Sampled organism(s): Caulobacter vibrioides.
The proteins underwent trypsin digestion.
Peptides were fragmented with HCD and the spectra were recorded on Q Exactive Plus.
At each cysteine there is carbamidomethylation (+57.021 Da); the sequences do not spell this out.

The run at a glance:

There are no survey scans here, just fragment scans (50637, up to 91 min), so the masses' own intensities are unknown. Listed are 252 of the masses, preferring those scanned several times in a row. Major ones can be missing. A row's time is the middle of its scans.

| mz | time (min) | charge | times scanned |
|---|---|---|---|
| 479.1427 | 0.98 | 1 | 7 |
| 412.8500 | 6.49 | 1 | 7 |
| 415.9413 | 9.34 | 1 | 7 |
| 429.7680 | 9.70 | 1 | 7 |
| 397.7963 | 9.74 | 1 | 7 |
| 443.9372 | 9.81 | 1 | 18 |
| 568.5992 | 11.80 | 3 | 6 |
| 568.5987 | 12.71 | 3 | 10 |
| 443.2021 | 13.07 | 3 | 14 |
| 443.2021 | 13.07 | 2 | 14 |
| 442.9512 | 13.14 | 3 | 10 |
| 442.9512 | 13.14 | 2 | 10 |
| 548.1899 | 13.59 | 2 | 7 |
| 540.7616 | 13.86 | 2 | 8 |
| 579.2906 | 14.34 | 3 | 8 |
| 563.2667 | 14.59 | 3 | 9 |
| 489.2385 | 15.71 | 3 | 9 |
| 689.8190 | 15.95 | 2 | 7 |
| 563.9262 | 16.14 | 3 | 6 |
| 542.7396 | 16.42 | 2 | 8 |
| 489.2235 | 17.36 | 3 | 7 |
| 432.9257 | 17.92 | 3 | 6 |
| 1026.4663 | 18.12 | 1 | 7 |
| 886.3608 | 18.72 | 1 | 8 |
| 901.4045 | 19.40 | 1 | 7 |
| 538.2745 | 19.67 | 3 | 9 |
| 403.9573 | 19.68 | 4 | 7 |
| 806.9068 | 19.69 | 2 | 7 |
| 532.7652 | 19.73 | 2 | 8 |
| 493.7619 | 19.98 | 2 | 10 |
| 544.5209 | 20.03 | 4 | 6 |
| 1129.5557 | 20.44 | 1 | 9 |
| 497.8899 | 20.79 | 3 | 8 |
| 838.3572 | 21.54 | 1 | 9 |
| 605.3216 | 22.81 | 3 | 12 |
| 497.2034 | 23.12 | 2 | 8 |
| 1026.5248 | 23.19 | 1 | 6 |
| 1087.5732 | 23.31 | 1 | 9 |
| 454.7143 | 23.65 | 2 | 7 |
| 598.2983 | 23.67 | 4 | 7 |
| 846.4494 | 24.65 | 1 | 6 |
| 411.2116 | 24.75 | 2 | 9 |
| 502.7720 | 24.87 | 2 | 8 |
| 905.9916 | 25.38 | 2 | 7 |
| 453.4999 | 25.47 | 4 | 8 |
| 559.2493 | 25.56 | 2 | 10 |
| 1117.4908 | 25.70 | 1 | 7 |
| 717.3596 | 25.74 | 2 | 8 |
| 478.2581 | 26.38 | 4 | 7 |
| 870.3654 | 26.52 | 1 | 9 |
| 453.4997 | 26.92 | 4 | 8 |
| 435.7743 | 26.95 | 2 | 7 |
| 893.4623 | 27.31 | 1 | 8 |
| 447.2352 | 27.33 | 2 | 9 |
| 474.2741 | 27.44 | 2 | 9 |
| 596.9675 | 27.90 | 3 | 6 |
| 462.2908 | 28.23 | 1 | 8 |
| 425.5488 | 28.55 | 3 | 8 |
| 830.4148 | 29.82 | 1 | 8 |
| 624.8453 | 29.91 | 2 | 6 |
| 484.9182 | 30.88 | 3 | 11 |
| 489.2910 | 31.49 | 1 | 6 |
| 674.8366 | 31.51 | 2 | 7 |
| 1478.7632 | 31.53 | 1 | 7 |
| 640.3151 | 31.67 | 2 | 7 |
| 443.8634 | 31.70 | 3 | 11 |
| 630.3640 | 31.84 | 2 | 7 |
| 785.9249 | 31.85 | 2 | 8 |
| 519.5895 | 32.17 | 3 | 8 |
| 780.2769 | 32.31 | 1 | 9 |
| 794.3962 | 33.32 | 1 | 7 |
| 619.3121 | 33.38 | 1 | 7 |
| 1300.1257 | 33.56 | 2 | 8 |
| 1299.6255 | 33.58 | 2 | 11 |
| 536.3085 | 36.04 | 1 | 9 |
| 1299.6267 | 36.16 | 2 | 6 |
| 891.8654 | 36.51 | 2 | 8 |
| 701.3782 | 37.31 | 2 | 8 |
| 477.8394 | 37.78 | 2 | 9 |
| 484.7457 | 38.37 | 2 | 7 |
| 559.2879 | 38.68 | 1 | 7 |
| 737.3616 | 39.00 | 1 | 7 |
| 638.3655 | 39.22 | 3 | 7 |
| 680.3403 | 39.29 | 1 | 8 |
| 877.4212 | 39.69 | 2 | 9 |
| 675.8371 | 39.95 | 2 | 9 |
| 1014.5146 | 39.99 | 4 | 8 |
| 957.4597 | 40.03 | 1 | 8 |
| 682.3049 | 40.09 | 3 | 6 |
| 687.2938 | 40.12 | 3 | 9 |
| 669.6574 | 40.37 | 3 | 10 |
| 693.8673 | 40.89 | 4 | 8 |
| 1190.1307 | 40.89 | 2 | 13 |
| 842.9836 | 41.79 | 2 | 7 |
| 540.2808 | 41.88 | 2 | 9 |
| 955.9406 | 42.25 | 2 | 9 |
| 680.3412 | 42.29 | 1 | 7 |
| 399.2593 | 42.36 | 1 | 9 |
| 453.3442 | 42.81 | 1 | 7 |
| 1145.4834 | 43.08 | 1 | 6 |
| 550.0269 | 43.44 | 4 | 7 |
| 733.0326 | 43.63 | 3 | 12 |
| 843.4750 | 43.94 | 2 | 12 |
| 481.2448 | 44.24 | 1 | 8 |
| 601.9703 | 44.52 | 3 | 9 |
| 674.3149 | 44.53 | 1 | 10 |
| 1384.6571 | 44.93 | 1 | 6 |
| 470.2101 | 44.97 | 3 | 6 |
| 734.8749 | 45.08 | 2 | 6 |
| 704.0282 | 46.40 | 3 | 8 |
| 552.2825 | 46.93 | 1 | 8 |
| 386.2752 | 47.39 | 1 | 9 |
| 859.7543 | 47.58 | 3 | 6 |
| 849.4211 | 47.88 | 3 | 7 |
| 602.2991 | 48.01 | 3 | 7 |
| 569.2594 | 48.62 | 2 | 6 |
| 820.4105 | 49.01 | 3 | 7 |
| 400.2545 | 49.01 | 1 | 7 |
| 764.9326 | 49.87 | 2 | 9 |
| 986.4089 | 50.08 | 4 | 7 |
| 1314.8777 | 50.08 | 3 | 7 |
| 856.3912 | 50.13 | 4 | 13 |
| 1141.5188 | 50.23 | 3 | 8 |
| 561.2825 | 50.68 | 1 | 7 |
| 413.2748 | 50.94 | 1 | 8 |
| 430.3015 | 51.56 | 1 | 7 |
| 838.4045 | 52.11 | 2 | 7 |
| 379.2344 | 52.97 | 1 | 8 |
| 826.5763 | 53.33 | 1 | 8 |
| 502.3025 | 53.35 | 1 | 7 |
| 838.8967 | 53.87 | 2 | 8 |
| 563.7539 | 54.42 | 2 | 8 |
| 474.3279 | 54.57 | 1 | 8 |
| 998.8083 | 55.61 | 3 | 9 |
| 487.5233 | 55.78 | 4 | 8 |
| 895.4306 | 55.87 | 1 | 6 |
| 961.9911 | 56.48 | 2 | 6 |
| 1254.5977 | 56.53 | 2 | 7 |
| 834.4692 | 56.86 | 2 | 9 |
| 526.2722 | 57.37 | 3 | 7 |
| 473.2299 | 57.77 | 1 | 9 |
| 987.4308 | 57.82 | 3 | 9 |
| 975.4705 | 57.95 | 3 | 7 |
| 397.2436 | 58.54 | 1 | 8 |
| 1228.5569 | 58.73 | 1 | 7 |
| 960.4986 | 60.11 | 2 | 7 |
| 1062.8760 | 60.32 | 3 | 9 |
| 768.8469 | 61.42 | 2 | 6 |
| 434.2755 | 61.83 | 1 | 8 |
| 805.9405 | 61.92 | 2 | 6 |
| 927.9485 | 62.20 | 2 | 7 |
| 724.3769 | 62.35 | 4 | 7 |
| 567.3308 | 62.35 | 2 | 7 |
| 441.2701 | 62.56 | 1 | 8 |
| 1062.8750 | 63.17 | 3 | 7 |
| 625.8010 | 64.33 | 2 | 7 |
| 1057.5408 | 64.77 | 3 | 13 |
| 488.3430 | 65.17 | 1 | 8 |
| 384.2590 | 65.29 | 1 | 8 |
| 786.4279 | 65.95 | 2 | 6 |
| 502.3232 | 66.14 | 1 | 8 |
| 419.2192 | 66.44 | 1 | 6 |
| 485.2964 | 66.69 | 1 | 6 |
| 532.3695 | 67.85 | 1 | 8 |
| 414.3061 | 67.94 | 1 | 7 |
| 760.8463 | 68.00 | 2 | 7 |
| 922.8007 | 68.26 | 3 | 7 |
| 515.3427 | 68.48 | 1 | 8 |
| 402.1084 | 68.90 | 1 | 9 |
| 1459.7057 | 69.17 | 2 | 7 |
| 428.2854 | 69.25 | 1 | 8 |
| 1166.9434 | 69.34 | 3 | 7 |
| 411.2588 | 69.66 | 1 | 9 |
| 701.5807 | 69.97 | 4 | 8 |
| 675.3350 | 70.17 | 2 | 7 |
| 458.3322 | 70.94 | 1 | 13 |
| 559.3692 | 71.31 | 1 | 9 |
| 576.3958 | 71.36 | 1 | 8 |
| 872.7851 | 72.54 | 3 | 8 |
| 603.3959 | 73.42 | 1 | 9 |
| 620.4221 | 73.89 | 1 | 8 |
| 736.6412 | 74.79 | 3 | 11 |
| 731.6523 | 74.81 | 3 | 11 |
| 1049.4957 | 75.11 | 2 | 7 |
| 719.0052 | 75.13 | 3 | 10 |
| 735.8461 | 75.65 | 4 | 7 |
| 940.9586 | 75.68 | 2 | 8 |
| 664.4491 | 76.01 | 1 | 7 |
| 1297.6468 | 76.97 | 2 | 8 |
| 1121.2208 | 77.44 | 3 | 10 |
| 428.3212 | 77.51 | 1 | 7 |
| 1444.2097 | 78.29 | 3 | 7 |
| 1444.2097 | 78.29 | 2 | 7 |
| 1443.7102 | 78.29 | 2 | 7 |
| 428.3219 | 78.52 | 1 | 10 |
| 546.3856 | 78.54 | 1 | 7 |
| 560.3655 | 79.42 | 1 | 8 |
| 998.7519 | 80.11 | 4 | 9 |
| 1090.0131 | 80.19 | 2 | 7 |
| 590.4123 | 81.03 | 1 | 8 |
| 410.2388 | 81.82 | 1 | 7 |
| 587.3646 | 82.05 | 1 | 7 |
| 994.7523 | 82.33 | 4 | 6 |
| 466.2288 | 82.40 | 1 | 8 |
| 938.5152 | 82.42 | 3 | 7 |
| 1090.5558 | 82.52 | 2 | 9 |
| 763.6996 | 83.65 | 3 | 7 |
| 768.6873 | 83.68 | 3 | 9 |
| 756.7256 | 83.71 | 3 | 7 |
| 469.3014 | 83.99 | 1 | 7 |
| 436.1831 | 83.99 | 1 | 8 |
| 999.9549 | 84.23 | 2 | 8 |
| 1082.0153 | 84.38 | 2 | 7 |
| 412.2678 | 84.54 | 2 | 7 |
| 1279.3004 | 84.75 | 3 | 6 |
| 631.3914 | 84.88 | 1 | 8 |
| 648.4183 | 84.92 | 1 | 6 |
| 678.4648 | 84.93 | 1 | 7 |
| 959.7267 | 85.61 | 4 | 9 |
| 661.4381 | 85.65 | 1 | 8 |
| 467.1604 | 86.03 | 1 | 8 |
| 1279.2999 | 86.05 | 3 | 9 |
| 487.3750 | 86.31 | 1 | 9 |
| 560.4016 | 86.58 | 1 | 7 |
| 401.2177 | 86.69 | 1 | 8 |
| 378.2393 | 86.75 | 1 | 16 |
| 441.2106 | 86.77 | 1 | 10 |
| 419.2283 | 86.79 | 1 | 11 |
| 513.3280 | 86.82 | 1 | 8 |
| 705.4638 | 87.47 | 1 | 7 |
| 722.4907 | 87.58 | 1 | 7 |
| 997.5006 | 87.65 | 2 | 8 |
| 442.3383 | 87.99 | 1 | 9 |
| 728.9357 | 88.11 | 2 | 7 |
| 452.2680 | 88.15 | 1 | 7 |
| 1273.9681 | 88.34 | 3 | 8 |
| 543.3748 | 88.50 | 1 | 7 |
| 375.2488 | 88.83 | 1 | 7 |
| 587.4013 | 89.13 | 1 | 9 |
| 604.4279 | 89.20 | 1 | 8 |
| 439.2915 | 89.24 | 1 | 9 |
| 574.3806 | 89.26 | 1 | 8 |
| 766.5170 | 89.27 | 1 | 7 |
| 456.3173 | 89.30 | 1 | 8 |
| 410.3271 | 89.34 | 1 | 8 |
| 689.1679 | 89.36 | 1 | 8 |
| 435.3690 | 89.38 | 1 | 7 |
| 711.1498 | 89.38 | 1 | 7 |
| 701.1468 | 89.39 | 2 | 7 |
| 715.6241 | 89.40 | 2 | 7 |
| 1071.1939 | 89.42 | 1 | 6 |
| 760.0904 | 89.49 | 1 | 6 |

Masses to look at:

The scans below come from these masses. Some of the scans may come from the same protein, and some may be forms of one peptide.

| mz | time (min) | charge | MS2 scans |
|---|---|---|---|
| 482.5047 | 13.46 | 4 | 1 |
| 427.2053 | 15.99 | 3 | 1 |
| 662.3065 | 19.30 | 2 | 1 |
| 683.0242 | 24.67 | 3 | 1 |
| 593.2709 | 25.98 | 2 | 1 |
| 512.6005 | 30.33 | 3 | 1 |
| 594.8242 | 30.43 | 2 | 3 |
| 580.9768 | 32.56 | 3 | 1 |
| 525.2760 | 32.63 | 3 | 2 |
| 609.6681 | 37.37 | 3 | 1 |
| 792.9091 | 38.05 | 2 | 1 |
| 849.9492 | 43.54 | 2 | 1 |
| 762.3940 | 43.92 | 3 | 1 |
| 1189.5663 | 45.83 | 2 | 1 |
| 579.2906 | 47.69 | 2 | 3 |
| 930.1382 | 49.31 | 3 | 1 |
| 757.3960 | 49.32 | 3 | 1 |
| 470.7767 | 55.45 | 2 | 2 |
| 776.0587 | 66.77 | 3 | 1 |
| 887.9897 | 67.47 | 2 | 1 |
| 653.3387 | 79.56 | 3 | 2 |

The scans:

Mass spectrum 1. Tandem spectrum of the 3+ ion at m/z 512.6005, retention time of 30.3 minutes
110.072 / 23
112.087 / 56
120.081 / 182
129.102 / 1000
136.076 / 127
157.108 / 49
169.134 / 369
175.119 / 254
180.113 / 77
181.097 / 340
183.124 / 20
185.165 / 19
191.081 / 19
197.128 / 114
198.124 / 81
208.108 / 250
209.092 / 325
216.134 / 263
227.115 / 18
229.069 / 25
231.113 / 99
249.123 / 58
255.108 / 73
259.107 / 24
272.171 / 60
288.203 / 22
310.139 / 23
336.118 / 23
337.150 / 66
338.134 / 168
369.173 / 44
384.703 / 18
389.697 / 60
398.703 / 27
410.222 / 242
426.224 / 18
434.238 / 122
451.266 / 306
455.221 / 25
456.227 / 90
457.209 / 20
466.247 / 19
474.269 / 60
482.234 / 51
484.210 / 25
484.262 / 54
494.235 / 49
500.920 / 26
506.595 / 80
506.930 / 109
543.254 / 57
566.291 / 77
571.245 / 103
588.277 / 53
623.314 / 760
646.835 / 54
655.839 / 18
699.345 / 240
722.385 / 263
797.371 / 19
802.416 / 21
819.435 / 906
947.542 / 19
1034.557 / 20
Candidate: QPEFSKPVGDYIR (0.99)
What each peak is: 112.087 [immonium R-NH3], 120.081 [immonium F], 136.076 [immonium Y], 157.108 [y1-H2O], 169.134 [internal PV-CO], 175.119 [y1], 197.128 [internal PV], 198.124 [a2], 208.108 [b2-H2O], 209.092 [b2-NH3], 216.134 [internal SK], 288.203 [y2], 336.118 [internal GDY], 337.150 [b3-H2O], 338.134 [b3-NH3], 398.703 [b7-H2O^2+], 410.222 [y7^2+], 434.238 [y3-NH3], 451.266 [y3], 474.269 [y8^2+], 506.595 [precursor-H2O^3+], 506.930 [precursor-H2O^3+ isotope], 566.291 [y4], 571.245 [b5-H2O], 623.314 [y5], 646.835 [y11-H2O^2+], 655.839 [y11^2+], 699.345 [b6-H2O], 722.385 [y6], 802.416 [y7-NH3], 819.435 [y7], 1034.557 [y9]

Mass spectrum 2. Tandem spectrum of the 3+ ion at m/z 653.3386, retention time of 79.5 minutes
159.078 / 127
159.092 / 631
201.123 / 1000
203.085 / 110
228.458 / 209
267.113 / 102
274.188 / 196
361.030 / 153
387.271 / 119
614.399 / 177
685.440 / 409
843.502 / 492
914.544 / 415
Candidate: DIWGSDADALASAANLLVR (0.90)
What each peak is: 159.078 [internal AS], 159.092 [immonium W], 201.123 [a2], 274.188 [y2], 387.271 [y3], 614.399 [y5], 685.440 [y6], 843.502 [y8], 914.544 [y9]

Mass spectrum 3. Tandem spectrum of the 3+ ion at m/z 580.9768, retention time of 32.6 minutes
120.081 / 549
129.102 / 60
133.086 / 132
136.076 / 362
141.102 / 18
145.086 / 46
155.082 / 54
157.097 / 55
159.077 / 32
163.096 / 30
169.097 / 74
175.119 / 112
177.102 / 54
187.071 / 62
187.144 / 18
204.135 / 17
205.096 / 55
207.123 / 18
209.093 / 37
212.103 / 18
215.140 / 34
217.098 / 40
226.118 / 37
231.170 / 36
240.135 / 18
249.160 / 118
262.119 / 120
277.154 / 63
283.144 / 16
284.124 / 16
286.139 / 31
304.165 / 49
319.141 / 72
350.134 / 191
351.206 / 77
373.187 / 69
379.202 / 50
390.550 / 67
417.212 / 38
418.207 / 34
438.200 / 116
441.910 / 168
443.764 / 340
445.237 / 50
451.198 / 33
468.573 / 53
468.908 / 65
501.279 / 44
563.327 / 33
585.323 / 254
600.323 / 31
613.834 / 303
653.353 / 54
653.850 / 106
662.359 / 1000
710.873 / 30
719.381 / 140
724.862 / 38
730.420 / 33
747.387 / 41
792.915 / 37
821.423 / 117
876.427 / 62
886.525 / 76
Candidate: VGFNPGPADGVIGAGTRR (0.99)
What each peak is: 120.081 [immonium F], 129.102 [a2], 141.102 [internal PA-CO], 155.082 [internal PG], 157.097 [b2], 159.077 [internal GT], 169.097 [internal PA], 175.119 [y1], 177.102 [internal GF-CO], 187.071 [internal AD], 205.096 [internal GF], 212.103 [internal NP], 226.118 [internal GPA], 262.119 [internal FN], 284.124 [internal PAD], 304.165 [b3], 319.141 [internal GFN], 418.207 [b4], 438.200 [internal PGPAD], 443.764 [y9^2+], 501.279 [y10^2+], 585.323 [y12^2+], 600.323 [y6-NH3], 613.834 [y13^2+], 653.353 [y14-H2O^2+], 653.850 [y14-NH3^2+], 662.359 [y14^2+], 710.873 [y15-NH3^2+], 719.381 [y15^2+], 792.915 [y16^2+], 821.423 [y17^2+], 886.525 [y9]

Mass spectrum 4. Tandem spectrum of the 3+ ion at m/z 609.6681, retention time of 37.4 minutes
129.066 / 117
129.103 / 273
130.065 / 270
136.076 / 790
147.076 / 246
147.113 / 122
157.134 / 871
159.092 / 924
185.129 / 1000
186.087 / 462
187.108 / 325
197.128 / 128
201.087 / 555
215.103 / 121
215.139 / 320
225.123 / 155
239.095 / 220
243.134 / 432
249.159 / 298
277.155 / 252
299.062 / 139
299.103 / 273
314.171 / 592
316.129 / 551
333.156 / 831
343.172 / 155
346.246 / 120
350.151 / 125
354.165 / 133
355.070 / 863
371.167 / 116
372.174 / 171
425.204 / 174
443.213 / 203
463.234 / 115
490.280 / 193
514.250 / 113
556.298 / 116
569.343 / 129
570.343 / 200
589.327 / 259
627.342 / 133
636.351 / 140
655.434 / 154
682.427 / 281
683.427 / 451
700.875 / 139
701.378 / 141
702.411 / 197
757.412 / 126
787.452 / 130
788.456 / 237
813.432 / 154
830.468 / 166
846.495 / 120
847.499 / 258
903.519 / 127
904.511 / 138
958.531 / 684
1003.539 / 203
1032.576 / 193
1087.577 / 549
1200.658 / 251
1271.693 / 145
Candidate: IAELEALEGAQINEAKK (0.99)
What each peak is: 129.103 [y1-H2O], 147.113 [y1], 157.134 [a2], 185.129 [b2], 314.171 [b3], 346.246 [y3], 354.165 [internal ELE-H2O], 372.174 [internal ELE], 443.213 [internal AELE], 556.298 [b5], 589.327 [y5], 627.342 [b6], 636.351 [y12^2+], 700.875 [y13^2+], 701.378 [y13^2+ isotope], 702.411 [y6], 757.412 [y14^2+], 830.468 [y7], 958.531 [y9], 1087.577 [y10], 1200.658 [y11], 1271.693 [y12]

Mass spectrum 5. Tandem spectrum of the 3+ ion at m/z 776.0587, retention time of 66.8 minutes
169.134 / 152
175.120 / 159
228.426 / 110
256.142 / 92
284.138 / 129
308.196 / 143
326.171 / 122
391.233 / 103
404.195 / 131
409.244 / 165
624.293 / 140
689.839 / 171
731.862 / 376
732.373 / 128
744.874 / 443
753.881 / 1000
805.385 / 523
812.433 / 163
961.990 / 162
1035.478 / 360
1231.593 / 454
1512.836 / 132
Candidate: FAGGAPPITPWPVETPLSMSDR (0.90)
What each peak is: 175.120 [y1], 308.196 [internal PPI], 326.171 [internal PVE], 404.195 [b5], 409.244 [internal PPIT], 805.385 [y7], 812.433 [b9], 961.990 [y17^2+], 1035.478 [y9], 1231.593 [y11]

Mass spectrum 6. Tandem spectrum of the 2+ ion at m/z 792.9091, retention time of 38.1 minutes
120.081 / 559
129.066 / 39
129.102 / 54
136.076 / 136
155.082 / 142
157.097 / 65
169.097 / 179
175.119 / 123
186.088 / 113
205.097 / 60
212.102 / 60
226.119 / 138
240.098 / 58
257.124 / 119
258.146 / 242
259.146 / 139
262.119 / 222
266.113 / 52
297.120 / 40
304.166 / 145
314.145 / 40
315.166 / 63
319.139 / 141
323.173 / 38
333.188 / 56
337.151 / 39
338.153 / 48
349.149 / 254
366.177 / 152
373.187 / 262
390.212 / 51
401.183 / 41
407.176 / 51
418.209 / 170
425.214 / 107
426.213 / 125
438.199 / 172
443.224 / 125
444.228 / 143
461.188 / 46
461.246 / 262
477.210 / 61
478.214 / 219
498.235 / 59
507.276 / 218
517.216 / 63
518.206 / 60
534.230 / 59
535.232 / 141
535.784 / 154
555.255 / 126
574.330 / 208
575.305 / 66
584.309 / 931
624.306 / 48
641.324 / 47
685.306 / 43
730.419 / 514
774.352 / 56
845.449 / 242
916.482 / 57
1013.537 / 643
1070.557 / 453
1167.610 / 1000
Against scan 3, the neutral mass is about 156.10 Da lighter. Shared peaks include scan 3's b2, b3, b4 and y1. Moved by the same mass, divided by the ion's charge: that scan's y9 to 730.419 (y8 here), y12^2+ to 507.276 (y11^2+ here), y13^2+ to 535.784 (y12^2+ here), y14^2+ to 584.309 (y13^2+ here), y15^2+ to 641.324 (y14^2+ here).
Candidate: VGFNPGPADGVIGAGTR (0.99)
What each peak is: 120.081 [immonium F], 129.066 [internal GA], 129.102 [a2], 155.082 [internal PG], 157.097 [b2], 169.097 [internal PA], 175.119 [y1], 186.088 [internal GAG], 205.097 [internal GF], 212.102 [internal NP], 226.119 [internal GPA], 262.119 [internal FN], 304.166 [b3], 319.139 [internal GFN], 323.173 [internal PGPA], 333.188 [y3], 366.177 [internal NPGP], 390.212 [a4], 401.183 [b4-NH3], 418.209 [b4], 438.199 [internal PGPAD], 461.246 [y5], 498.235 [b5-NH3], 507.276 [y11^2+], 535.784 [y12^2+], 555.255 [b6-NH3], 574.330 [y6], 575.305 [y13-H2O^2+], 584.309 [y13^2+], 641.324 [y14^2+], 730.419 [y8], 845.449 [y9], 916.482 [y10], 1013.537 [y11], 1070.557 [y12], 1167.610 [y13]

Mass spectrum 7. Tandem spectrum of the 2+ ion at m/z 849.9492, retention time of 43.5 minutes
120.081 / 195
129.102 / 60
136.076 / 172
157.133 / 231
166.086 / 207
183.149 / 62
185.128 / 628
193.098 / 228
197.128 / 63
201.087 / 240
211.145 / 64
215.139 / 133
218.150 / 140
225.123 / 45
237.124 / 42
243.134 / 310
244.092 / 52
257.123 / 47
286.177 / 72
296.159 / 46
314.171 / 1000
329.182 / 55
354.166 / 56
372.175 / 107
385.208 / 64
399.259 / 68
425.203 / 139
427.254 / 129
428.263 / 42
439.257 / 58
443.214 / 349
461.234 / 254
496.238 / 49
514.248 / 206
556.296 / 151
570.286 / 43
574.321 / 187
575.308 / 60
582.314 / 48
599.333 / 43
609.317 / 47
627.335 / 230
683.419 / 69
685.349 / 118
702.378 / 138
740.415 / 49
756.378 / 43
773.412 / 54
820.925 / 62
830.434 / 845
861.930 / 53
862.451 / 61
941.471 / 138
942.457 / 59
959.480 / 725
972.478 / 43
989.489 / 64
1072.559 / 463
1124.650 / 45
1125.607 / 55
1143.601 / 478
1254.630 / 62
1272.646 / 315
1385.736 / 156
Relative to scan 4, the neutral mass is about 128.10 Da lighter. Recurring here: scan 4's b2, b3, b5 and b6. Shifted by that mass: that scan's y3 to 218.150 (y2 here), y5 to 461.234 (y4 here), y6 to 574.321 (y5 here), y7 to 702.378 (y6 here), y9 to 830.434 (y8 here).
Candidate: IAELEALEGAQINEAK (0.99)
What each peak is: 129.102 [y1-H2O], 157.133 [a2], 185.128 [b2], 201.087 [internal AE], 215.139 [internal EL-CO], 218.150 [y2], 225.123 [internal EL-H2O], 243.134 [internal EL], 244.092 [internal NE], 257.123 [internal GAQ], 286.177 [a3], 296.159 [b3-H2O], 314.171 [b3], 329.182 [y3-H2O], 354.166 [internal ELE-H2O], 372.175 [internal ELE], 399.259 [a4], 427.254 [b4], 443.214 [internal AELE], 461.234 [y4], 556.296 [b5], 574.321 [y5], 609.317 [b6-H2O], 627.335 [b6], 685.349 [y6-NH3], 702.378 [y6], 740.415 [b7], 773.412 [y7], 830.434 [y8], 941.471 [y9-H2O], 942.457 [y9-NH3], 959.480 [y9], 1072.559 [y10], 1143.601 [y11], 1254.630 [y12-H2O], 1272.646 [y12], 1385.736 [y13]

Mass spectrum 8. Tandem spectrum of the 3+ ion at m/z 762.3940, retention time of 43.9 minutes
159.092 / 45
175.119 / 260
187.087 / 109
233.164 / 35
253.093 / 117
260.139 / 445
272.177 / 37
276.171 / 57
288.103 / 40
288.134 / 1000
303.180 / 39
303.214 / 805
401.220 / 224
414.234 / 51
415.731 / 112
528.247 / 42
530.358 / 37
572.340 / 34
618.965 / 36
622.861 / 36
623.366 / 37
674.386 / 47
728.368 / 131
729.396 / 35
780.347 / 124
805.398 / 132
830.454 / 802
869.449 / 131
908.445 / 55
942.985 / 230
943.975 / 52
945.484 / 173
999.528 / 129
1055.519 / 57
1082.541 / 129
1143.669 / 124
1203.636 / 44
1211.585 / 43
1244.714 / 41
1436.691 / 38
Candidate: TWIFKGEVLEHDPMALDKR (0.99)
What each peak is: 159.092 [immonium W], 175.119 [y1], 253.093 [internal HD], 260.139 [a2], 276.171 [internal FK], 288.134 [b2], 303.214 [y2], 401.220 [b3], 414.234 [internal KGEV], 415.731 [y7^2+], 528.247 [internal PMALD], 728.368 [b12^2+], 805.398 [y14^2+], 830.454 [y7], 869.449 [y15^2+], 942.985 [y16^2+], 945.484 [y8], 999.528 [y17^2+], 1082.541 [y9], 1203.636 [b10], 1211.585 [y10]

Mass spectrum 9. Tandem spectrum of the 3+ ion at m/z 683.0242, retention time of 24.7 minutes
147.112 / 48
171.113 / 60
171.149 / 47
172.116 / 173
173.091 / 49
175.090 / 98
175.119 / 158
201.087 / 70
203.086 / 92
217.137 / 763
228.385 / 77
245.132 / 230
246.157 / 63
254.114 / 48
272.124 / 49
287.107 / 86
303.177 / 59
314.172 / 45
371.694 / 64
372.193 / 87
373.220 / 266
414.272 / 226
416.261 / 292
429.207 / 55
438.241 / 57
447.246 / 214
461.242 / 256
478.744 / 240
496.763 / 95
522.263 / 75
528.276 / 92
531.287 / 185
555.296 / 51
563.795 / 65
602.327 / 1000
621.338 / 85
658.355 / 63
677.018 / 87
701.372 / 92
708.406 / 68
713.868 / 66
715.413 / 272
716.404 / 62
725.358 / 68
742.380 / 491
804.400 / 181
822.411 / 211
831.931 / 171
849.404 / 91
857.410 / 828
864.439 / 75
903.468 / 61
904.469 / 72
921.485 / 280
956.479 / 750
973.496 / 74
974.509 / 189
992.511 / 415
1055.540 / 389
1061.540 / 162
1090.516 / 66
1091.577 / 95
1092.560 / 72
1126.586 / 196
Candidate: EAALHVSNVAVVDSN(-nh3)GKPTR (0.70); alternatively something unlisted (0.30)
What each peak is: 171.113 [internal VA], 173.091 [a2], 175.119 [y1], 201.087 [b2], 254.114 [b3-H2O], 272.124 [b3], 314.172 [internal VVD], 371.694 [y7^2+], 373.220 [y3], 429.207 [y8^2+], 461.242 [b9^2+], 478.744 [y9^2+], 496.763 [b10^2+], 522.263 [b5], 528.276 [y10^2+], 563.795 [y11^2+], 621.338 [b6], 677.018 [precursor-H2O^3+], 713.868 [y14^2+], 725.358 [y7-NH3], 742.380 [y7], 804.400 [b8-H2O], 822.411 [b8], 831.931 [y16^2+], 857.410 [y8], 903.468 [b9-H2O], 921.485 [b9], 956.479 [y9], 974.509 [b10-H2O], 992.511 [b10], 1055.540 [y10], 1091.577 [b11], 1126.586 [y11]

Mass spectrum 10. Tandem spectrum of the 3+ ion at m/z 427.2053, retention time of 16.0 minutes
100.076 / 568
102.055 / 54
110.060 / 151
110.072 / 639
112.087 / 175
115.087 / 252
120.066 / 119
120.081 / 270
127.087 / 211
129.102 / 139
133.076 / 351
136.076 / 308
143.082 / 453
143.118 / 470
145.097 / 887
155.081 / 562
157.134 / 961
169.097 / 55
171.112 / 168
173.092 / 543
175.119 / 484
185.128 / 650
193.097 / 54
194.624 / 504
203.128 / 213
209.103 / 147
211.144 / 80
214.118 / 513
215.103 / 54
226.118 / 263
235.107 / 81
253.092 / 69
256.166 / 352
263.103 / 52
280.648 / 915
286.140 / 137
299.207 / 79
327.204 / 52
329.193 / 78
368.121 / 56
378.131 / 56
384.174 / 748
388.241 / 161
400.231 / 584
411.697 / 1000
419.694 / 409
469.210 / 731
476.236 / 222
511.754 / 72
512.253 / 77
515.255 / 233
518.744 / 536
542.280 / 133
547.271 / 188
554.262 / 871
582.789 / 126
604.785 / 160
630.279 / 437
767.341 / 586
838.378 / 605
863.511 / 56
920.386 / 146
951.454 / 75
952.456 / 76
Candidate: ATAVDFDGDGRR (0.99)
What each peak is: 112.087 [immonium R-NH3], 120.081 [immonium F], 145.097 [a2], 155.081 [b2-H2O], 173.092 [b2], 175.119 [y1], 194.624 [y3^2+], 226.118 [b3-H2O], 280.648 [y5^2+], 286.140 [internal AVD], 378.131 [internal DFD], 388.241 [y3], 411.697 [y7^2+], 469.210 [y8^2+], 518.744 [y9^2+], 542.280 [y5-H2O], 554.262 [y10^2+], 604.785 [y11^2+], 920.386 [y8-NH3]
Another precursor seems to contribute: IAAALAHDDAGPR (3+), giving 185.128 [b2], 256.166 [b3], 327.204 [b4], 329.193 [y3], 400.231 [y4], 515.255 [y5], 630.279 [y6], 767.341 [y7], 838.378 [y8]

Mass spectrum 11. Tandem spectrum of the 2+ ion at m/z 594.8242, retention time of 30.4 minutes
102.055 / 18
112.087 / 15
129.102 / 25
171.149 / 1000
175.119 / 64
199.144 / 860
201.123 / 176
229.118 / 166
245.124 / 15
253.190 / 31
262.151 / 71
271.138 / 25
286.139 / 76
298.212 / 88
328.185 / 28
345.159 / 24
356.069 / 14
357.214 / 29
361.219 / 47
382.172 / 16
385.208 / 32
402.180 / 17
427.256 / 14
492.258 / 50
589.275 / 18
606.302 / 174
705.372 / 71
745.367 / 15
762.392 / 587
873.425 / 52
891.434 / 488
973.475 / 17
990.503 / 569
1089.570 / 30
Candidate: VVVEGVNMVSR (0.99)
What each peak is: 102.055 [immonium E], 112.087 [immonium R-NH3], 171.149 [a2], 175.119 [y1], 199.144 [b2], 201.123 [internal VE-CO], 229.118 [internal VE], 245.124 [y2-NH3], 262.151 [y2], 271.138 [internal GVN], 286.139 [internal VEG], 298.212 [b3], 328.185 [internal VVE], 345.159 [internal VNM], 361.219 [y3], 385.208 [internal VVEG], 402.180 [internal GVNM], 427.256 [b4], 492.258 [y4], 589.275 [y5-NH3], 606.302 [y5], 705.372 [y6], 745.367 [y7-NH3], 762.392 [y7], 873.425 [y8-H2O], 891.434 [y8], 973.475 [y9-NH3], 990.503 [y9], 1089.570 [y10]

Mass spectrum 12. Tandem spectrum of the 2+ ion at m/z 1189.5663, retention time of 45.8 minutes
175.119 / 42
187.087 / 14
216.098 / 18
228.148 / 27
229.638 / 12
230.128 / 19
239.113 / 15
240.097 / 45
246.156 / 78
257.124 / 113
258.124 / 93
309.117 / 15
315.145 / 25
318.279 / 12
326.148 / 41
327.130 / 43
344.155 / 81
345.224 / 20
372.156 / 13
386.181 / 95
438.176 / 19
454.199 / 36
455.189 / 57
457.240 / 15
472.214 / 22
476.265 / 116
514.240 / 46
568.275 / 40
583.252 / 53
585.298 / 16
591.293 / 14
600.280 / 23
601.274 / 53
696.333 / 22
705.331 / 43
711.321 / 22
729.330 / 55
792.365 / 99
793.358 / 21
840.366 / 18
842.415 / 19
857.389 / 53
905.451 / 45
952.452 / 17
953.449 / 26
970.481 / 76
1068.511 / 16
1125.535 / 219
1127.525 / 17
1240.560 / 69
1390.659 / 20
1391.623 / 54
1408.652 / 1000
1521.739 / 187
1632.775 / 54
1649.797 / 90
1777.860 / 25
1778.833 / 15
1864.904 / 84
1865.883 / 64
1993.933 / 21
Candidate: AWQQSQQLPADGYLSNDMVAR (0.99)
What each peak is: 175.119 [y1], 216.098 [internal QS], 230.128 [a2], 246.156 [y2], 257.124 [internal QQ], 258.124 [b2], 315.145 [internal WQ], 326.148 [internal QQS-H2O], 344.155 [internal QQS], 345.224 [y3], 386.181 [b3], 457.240 [internal SQQL], 472.214 [internal QQSQ], 476.265 [y4], 514.240 [b4], 591.293 [y5], 601.274 [b5], 705.331 [y6], 711.321 [b6-H2O], 729.330 [b6], 792.365 [y7], 840.366 [b7-NH3], 857.389 [b7], 905.451 [y8], 953.449 [b8-NH3], 970.481 [b8], 1068.511 [y9], 1125.535 [y10], 1240.560 [y11], 1391.623 [y13-NH3], 1408.652 [y13], 1521.739 [y14], 1632.775 [y15-NH3], 1649.797 [y15], 1777.860 [y16]

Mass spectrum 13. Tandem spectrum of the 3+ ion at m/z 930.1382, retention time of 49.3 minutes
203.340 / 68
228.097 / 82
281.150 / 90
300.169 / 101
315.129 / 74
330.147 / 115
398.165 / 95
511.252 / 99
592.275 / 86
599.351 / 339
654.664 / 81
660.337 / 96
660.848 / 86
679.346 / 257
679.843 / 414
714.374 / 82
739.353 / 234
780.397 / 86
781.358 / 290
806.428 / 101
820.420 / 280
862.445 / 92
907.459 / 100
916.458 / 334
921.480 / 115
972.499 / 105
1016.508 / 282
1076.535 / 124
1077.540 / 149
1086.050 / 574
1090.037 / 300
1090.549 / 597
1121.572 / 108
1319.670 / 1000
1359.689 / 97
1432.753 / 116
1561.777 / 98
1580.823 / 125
Candidate: STSGTLAPMTYVFIPANKKPETCFK (0.90)
What each peak is: 315.129 [b4-H2O], 330.147 [internal PMT], 511.252 [internal TYVF], 592.275 [internal PMTYV], 660.337 [y11^2+], 781.358 [y6], 921.480 [y15^2+], 1077.540 [y18-NH3^2+], 1086.050 [y18^2+], 1121.572 [y19^2+], 1319.670 [y11], 1432.753 [y12]

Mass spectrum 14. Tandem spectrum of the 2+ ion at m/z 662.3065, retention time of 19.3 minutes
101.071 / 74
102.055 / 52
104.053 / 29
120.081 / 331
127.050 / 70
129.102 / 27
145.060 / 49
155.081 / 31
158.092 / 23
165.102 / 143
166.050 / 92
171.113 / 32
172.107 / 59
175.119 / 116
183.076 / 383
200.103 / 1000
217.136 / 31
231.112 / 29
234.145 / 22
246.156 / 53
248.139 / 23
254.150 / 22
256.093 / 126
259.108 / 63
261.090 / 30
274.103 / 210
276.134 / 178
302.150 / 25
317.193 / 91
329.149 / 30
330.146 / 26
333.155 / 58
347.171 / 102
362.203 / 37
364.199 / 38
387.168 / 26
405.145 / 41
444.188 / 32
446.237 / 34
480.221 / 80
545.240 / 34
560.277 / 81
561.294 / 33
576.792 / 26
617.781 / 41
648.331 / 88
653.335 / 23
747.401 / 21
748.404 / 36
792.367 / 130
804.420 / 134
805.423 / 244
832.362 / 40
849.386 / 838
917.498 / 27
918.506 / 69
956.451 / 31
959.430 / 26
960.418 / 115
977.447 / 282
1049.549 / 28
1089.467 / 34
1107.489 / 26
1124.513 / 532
Candidate: AQFQGMTNEAAR (0.99)
What each peak is: 101.071 [immonium Q], 102.055 [immonium E], 104.053 [immonium M], 120.081 [immonium F], 158.092 [y1-NH3], 172.107 [a2], 175.119 [y1], 183.076 [b2-NH3], 200.103 [b2], 246.156 [y2], 248.139 [internal QF-CO], 276.134 [internal QF], 317.193 [y3], 330.146 [b3-NH3], 333.155 [internal FQG], 347.171 [b3], 446.237 [y4], 480.221 [y9-H2O^2+], 560.277 [y5], 617.781 [y11-H2O^2+], 792.367 [y7], 832.362 [y8-NH3], 849.386 [y8], 959.430 [y9-H2O], 960.418 [y9-NH3], 977.447 [y9], 1107.489 [y10-NH3], 1124.513 [y10]
Another precursor seems to contribute: GSEMIGVSAQQSK (2+), giving 145.060 [b2], 234.145 [y2], 274.103 [b3], 362.203 [y3], 405.145 [b4], 648.331 [y6], 747.401 [y7], 804.420 [y8], 917.498 [y9]

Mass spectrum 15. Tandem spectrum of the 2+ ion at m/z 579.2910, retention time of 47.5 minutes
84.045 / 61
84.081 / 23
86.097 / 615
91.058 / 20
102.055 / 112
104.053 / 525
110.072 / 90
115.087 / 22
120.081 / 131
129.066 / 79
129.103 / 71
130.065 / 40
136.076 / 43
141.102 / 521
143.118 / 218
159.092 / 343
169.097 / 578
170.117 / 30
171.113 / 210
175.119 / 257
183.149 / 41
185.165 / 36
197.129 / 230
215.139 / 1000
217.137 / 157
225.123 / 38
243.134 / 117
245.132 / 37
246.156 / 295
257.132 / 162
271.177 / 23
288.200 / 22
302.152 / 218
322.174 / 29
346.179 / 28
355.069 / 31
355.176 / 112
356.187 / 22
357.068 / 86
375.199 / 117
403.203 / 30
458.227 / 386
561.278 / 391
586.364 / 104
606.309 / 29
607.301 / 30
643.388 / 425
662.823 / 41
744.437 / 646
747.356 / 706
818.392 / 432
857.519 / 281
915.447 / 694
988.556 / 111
Candidate: EIPAWWEAR (0.99)
What each peak is: 84.045 [immonium E-H2O], 86.097 [immonium L/I], 102.055 [a1], 141.102 [internal PA-CO], 159.092 [immonium W], 169.097 [internal PA], 175.119 [y1], 215.139 [a2], 225.123 [b2-H2O], 243.134 [b2], 246.156 [y2], 322.174 [b3-H2O], 355.176 [internal PAW], 375.199 [y3], 458.227 [y7^2+], 561.278 [y4], 747.356 [y5], 818.392 [y6], 915.447 [y7]
Another precursor seems to contribute: GIMLTGGGALLR (2+), giving 171.113 [b2], 302.152 [b3], 586.364 [y6], 643.388 [y7], 744.437 [y8], 857.519 [y9], 988.556 [y10]

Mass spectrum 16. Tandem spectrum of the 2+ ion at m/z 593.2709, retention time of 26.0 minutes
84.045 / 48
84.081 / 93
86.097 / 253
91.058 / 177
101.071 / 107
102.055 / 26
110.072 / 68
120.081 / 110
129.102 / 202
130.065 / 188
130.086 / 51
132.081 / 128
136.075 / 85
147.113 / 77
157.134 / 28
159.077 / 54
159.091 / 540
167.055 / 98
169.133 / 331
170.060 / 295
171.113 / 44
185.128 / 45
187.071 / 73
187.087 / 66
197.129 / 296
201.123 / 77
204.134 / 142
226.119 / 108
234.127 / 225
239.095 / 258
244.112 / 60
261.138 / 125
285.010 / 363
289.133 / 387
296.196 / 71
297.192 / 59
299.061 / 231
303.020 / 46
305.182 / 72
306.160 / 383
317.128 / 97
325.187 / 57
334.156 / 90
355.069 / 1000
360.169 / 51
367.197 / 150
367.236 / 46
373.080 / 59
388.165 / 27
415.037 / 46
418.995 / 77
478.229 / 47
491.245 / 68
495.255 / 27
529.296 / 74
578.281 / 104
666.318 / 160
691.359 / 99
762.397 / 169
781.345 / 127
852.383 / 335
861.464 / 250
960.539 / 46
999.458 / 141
Candidate: WFADGNQYGK (0.99)
What each peak is: 84.045 [immonium Q-NH3], 84.081 [immonium K-NH3], 101.071 [immonium Q], 120.081 [immonium F], 129.102 [y1-H2O], 130.086 [y1-NH3], 136.075 [immonium Y], 147.113 [y1], 159.091 [immonium W], 204.134 [y2], 306.160 [a2], 334.156 [b2], 367.197 [y3], 478.229 [y4-NH3], 495.255 [y4], 666.318 [y6], 781.345 [y7], 852.383 [y8], 999.458 [y9]
Another precursor seems to contribute: GAPVVALSGETGK (2+), giving 226.119 [b3], 305.182 [y3], 325.187 [b4], 491.245 [y5], 578.281 [y6], 691.359 [y7], 762.397 [y8], 861.464 [y9], 960.539 [y10]

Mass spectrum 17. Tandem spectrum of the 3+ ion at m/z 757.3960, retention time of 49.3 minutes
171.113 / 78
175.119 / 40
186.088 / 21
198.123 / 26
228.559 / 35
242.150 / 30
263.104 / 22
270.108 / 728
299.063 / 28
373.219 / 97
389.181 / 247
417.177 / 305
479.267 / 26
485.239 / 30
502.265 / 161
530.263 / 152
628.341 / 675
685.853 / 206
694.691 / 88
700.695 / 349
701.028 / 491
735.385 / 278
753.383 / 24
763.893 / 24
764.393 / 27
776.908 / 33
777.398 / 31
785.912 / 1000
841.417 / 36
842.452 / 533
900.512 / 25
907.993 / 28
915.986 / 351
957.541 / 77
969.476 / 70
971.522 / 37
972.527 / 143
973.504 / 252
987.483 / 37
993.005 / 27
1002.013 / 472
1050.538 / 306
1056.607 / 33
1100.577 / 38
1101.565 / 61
Candidate: VAPGDFLTVDGQLVAEREPTR (0.99)
What each peak is: 171.113 [b2], 175.119 [y1], 186.088 [internal GQ], 242.150 [internal QL], 263.104 [internal DF], 270.108 [internal PGD], 373.219 [y3], 417.177 [internal PGDF], 485.239 [y4-NH3], 502.265 [y4], 530.263 [internal PGDFL], 628.341 [y11^2+], 685.853 [y12^2+], 700.695 [y19^3+], 701.028 [y19^3+ isotope], 735.385 [y13^2+], 776.908 [y14-H2O^2+], 777.398 [y14-NH3^2+], 785.912 [y14^2+], 841.417 [y7-NH3], 842.452 [y15^2+], 915.986 [y16^2+], 973.504 [y17^2+], 993.005 [y18-H2O^2+], 1002.013 [y18^2+], 1050.538 [y19^2+]

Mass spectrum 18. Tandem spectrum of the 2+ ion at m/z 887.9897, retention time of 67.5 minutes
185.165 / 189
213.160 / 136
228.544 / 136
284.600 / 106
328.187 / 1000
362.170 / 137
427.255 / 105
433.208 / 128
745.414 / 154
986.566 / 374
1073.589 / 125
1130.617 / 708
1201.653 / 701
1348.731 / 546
Candidate: VIDVFAGSGALGLEALSR (0.90)
What each peak is: 185.165 [a2], 213.160 [b2], 328.187 [b3], 362.170 [internal DVF], 427.255 [b4], 433.208 [internal DVFA], 745.414 [y7], 986.566 [y10], 1073.589 [y11], 1130.617 [y12], 1201.653 [y13], 1348.731 [y14]

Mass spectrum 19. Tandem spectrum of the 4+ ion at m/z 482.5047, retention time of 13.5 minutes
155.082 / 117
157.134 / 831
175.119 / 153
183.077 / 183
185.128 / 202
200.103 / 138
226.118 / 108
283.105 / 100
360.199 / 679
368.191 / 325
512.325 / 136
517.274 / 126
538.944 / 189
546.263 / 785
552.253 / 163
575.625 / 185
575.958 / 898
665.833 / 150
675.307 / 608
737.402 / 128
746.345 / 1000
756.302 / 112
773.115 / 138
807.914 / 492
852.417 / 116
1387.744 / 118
Candidate: LAQGGGLKVNDKAEADANR (0.99)
What each peak is: 157.134 [a2], 175.119 [y1], 185.128 [b2], 200.103 [internal AQ], 360.199 [y3], 538.944 [y16^3+], 546.263 [y5], 552.253 [y10^2+], 665.833 [y12^2+], 675.307 [y6], 746.345 [y7], 807.914 [y16^2+]

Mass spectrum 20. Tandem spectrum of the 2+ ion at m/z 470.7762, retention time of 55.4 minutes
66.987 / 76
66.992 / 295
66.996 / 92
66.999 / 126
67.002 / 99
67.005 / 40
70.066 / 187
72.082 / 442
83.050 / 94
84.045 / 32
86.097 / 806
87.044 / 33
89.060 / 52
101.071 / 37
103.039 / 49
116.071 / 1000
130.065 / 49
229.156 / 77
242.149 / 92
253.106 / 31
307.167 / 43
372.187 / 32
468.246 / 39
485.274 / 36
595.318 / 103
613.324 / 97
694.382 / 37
Candidate: QGSVLQVLP (0.99)
What each peak is: 70.066 [immonium P], 72.082 [immonium V], 84.045 [immonium Q-NH3], 86.097 [immonium L/I], 101.071 [a1], 116.071 [y1], 229.156 [y2], 242.149 [internal LQ], 372.187 [b4], 468.246 [b5-NH3], 485.274 [b5], 595.318 [b6-H2O], 613.324 [b6], 694.382 [b7-H2O]

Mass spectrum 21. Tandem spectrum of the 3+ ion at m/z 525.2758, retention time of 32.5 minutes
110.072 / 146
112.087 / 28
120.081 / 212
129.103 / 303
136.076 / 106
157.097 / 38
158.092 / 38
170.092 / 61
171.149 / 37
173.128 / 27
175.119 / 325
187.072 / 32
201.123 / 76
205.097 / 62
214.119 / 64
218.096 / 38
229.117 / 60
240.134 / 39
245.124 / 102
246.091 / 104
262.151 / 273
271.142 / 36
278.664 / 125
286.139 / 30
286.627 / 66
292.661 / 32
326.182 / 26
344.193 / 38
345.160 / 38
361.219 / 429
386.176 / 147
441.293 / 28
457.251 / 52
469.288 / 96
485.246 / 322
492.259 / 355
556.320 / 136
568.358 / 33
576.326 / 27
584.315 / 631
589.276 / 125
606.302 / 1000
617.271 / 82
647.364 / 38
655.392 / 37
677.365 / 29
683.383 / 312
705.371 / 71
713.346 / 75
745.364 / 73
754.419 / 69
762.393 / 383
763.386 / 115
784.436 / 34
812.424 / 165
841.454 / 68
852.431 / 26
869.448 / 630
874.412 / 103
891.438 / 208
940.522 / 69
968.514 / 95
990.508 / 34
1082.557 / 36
Relative to scan 11, this peptide measures about 385.17 Da heavier. Recurring here: scan 11's y2, y3, y4, y5, y6, y7, y8 and y9. Moved by the same mass: that scan's b2 to 584.315 (b5 here), b3 to 683.383 (b6 here), b4 to 812.424 (b7 here).
Candidate: DNRVVVEGVNMVSR (0.99)
What each peak is: 112.087 [immonium R-NH3], 129.103 [internal GV-CO], 157.097 [internal GV], 158.092 [y1-NH3], 175.119 [y1], 187.072 [internal EG], 201.123 [internal VE-CO], 214.119 [internal VN], 218.096 [internal NM-CO], 229.117 [internal VE], 245.124 [y2-NH3], 246.091 [internal NM], 262.151 [y2], 271.142 [internal GVN], 286.139 [internal VEG], 292.661 [b5^2+], 344.193 [y3-NH3], 345.160 [internal VNM], 361.219 [y3], 386.176 [b3], 457.251 [a4], 469.288 [internal NRVV], 485.246 [b4], 492.259 [y4], 556.320 [a5], 584.315 [b5], 589.276 [y5-NH3], 606.302 [y5], 655.392 [a6], 683.383 [b6], 705.371 [y6], 745.364 [y7-NH3], 762.393 [y7], 784.436 [a7], 812.424 [b7], 841.454 [a8], 869.448 [b8], 874.412 [y8-NH3], 891.438 [y8], 940.522 [a9], 968.514 [b9], 990.508 [y9], 1082.557 [b10]

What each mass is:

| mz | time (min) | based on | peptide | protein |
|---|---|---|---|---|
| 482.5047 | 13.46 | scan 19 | LAQGGGLKVNDKAEADANR | tyrS |
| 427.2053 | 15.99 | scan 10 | ATAVDFDGDGRR | Membrane-bound lytic murein transglycosylase B (A0A0H3CBK3) |
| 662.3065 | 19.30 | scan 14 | AQFQGMTNEAAR | crbA |
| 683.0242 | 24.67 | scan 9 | EAALHVSNVAVVDSN(-nh3)GKPTR (uncertain) | rplX, if the peptide is right |
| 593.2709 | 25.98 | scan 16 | WFADGNQYGK | rpsC |
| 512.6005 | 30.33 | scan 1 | QPEFSKPVGDYIR | Membrane-bound lytic murein transglycosylase B (A0A0H3CBK3) |
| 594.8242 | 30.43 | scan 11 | VVVEGVNMVSR | rplX |
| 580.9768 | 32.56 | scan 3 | VGFNPGPADGVIGAGTRR | Membrane-bound lytic murein transglycosylase B (A0A0H3CBK3) |
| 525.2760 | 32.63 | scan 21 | DNRVVVEGVNMVSR | rplX |
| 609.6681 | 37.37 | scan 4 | IAELEALEGAQINEAKK | tyrS |
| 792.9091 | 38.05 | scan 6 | VGFNPGPADGVIGAGTR | Membrane-bound lytic murein transglycosylase B (A0A0H3CBK3) |
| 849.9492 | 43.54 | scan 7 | IAELEALEGAQINEAK | tyrS |
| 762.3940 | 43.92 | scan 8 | TWIFKGEVLEHDPMALDKR | rpsC |
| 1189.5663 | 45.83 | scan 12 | AWQQSQQLPADGYLSNDMVAR | Membrane-bound lytic murein transglycosylase B (A0A0H3CBK3) |
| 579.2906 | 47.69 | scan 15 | EIPAWWEAR | Membrane-bound lytic murein transglycosylase B (A0A0H3CBK3) |
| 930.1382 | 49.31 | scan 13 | STSGTLAPMTYVFIPANKKPETCFK | Phosphonates-binding protein (A0A0H3C4D8) |
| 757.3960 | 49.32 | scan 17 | VAPGDFLTVDGQLVAEREPTR | Pseudouridine synthase (A0A0H3C6A3) |
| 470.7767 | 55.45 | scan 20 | QGSVLQVLP | rplX |
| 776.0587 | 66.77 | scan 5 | FAGGAPPITPWPVETPLSMSDR | Membrane-bound lytic murein transglycosylase B (A0A0H3CBK3) |
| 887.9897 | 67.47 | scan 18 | VIDVFAGSGALGLEALSR | Methyltransferase (A0A0H3C429) |
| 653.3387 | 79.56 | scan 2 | DIWGSDADALASAANLLVR | Membrane-bound lytic murein transglycosylase B (A0A0H3CBK3) |

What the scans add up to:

- Scans 1, 2, 3, 5, 6, 10, 12 and 15: 8 peptides of Membrane-bound lytic murein transglycosylase B (CCNA_03431, A0A0H3CBK3). These scans cover residues 100-112, 224-254, 283-291, 352-373, 383-400 and 404-424 of its 433 residues.
- Scans 4, 7 and 19: 3 peptides of Tyrosine--tRNA ligase (tyrS, B8GWL9). These scans cover residues 287-303 and 374-392 of its 419 residues.
- Scans 8 and 16: 2 peptides of Small ribosomal subunit protein uS3 (rpsC, B8H4E0). These scans cover residues 22-31 and 200-218 of its 250 residues.
- Scans 11, 20 and 21: 3 peptides of Large ribosomal subunit protein uL24 (rplX, B8H4E5). These scans cover residues 22-30 and 32-45 of its 104 residues. Scan 9 may belong here too.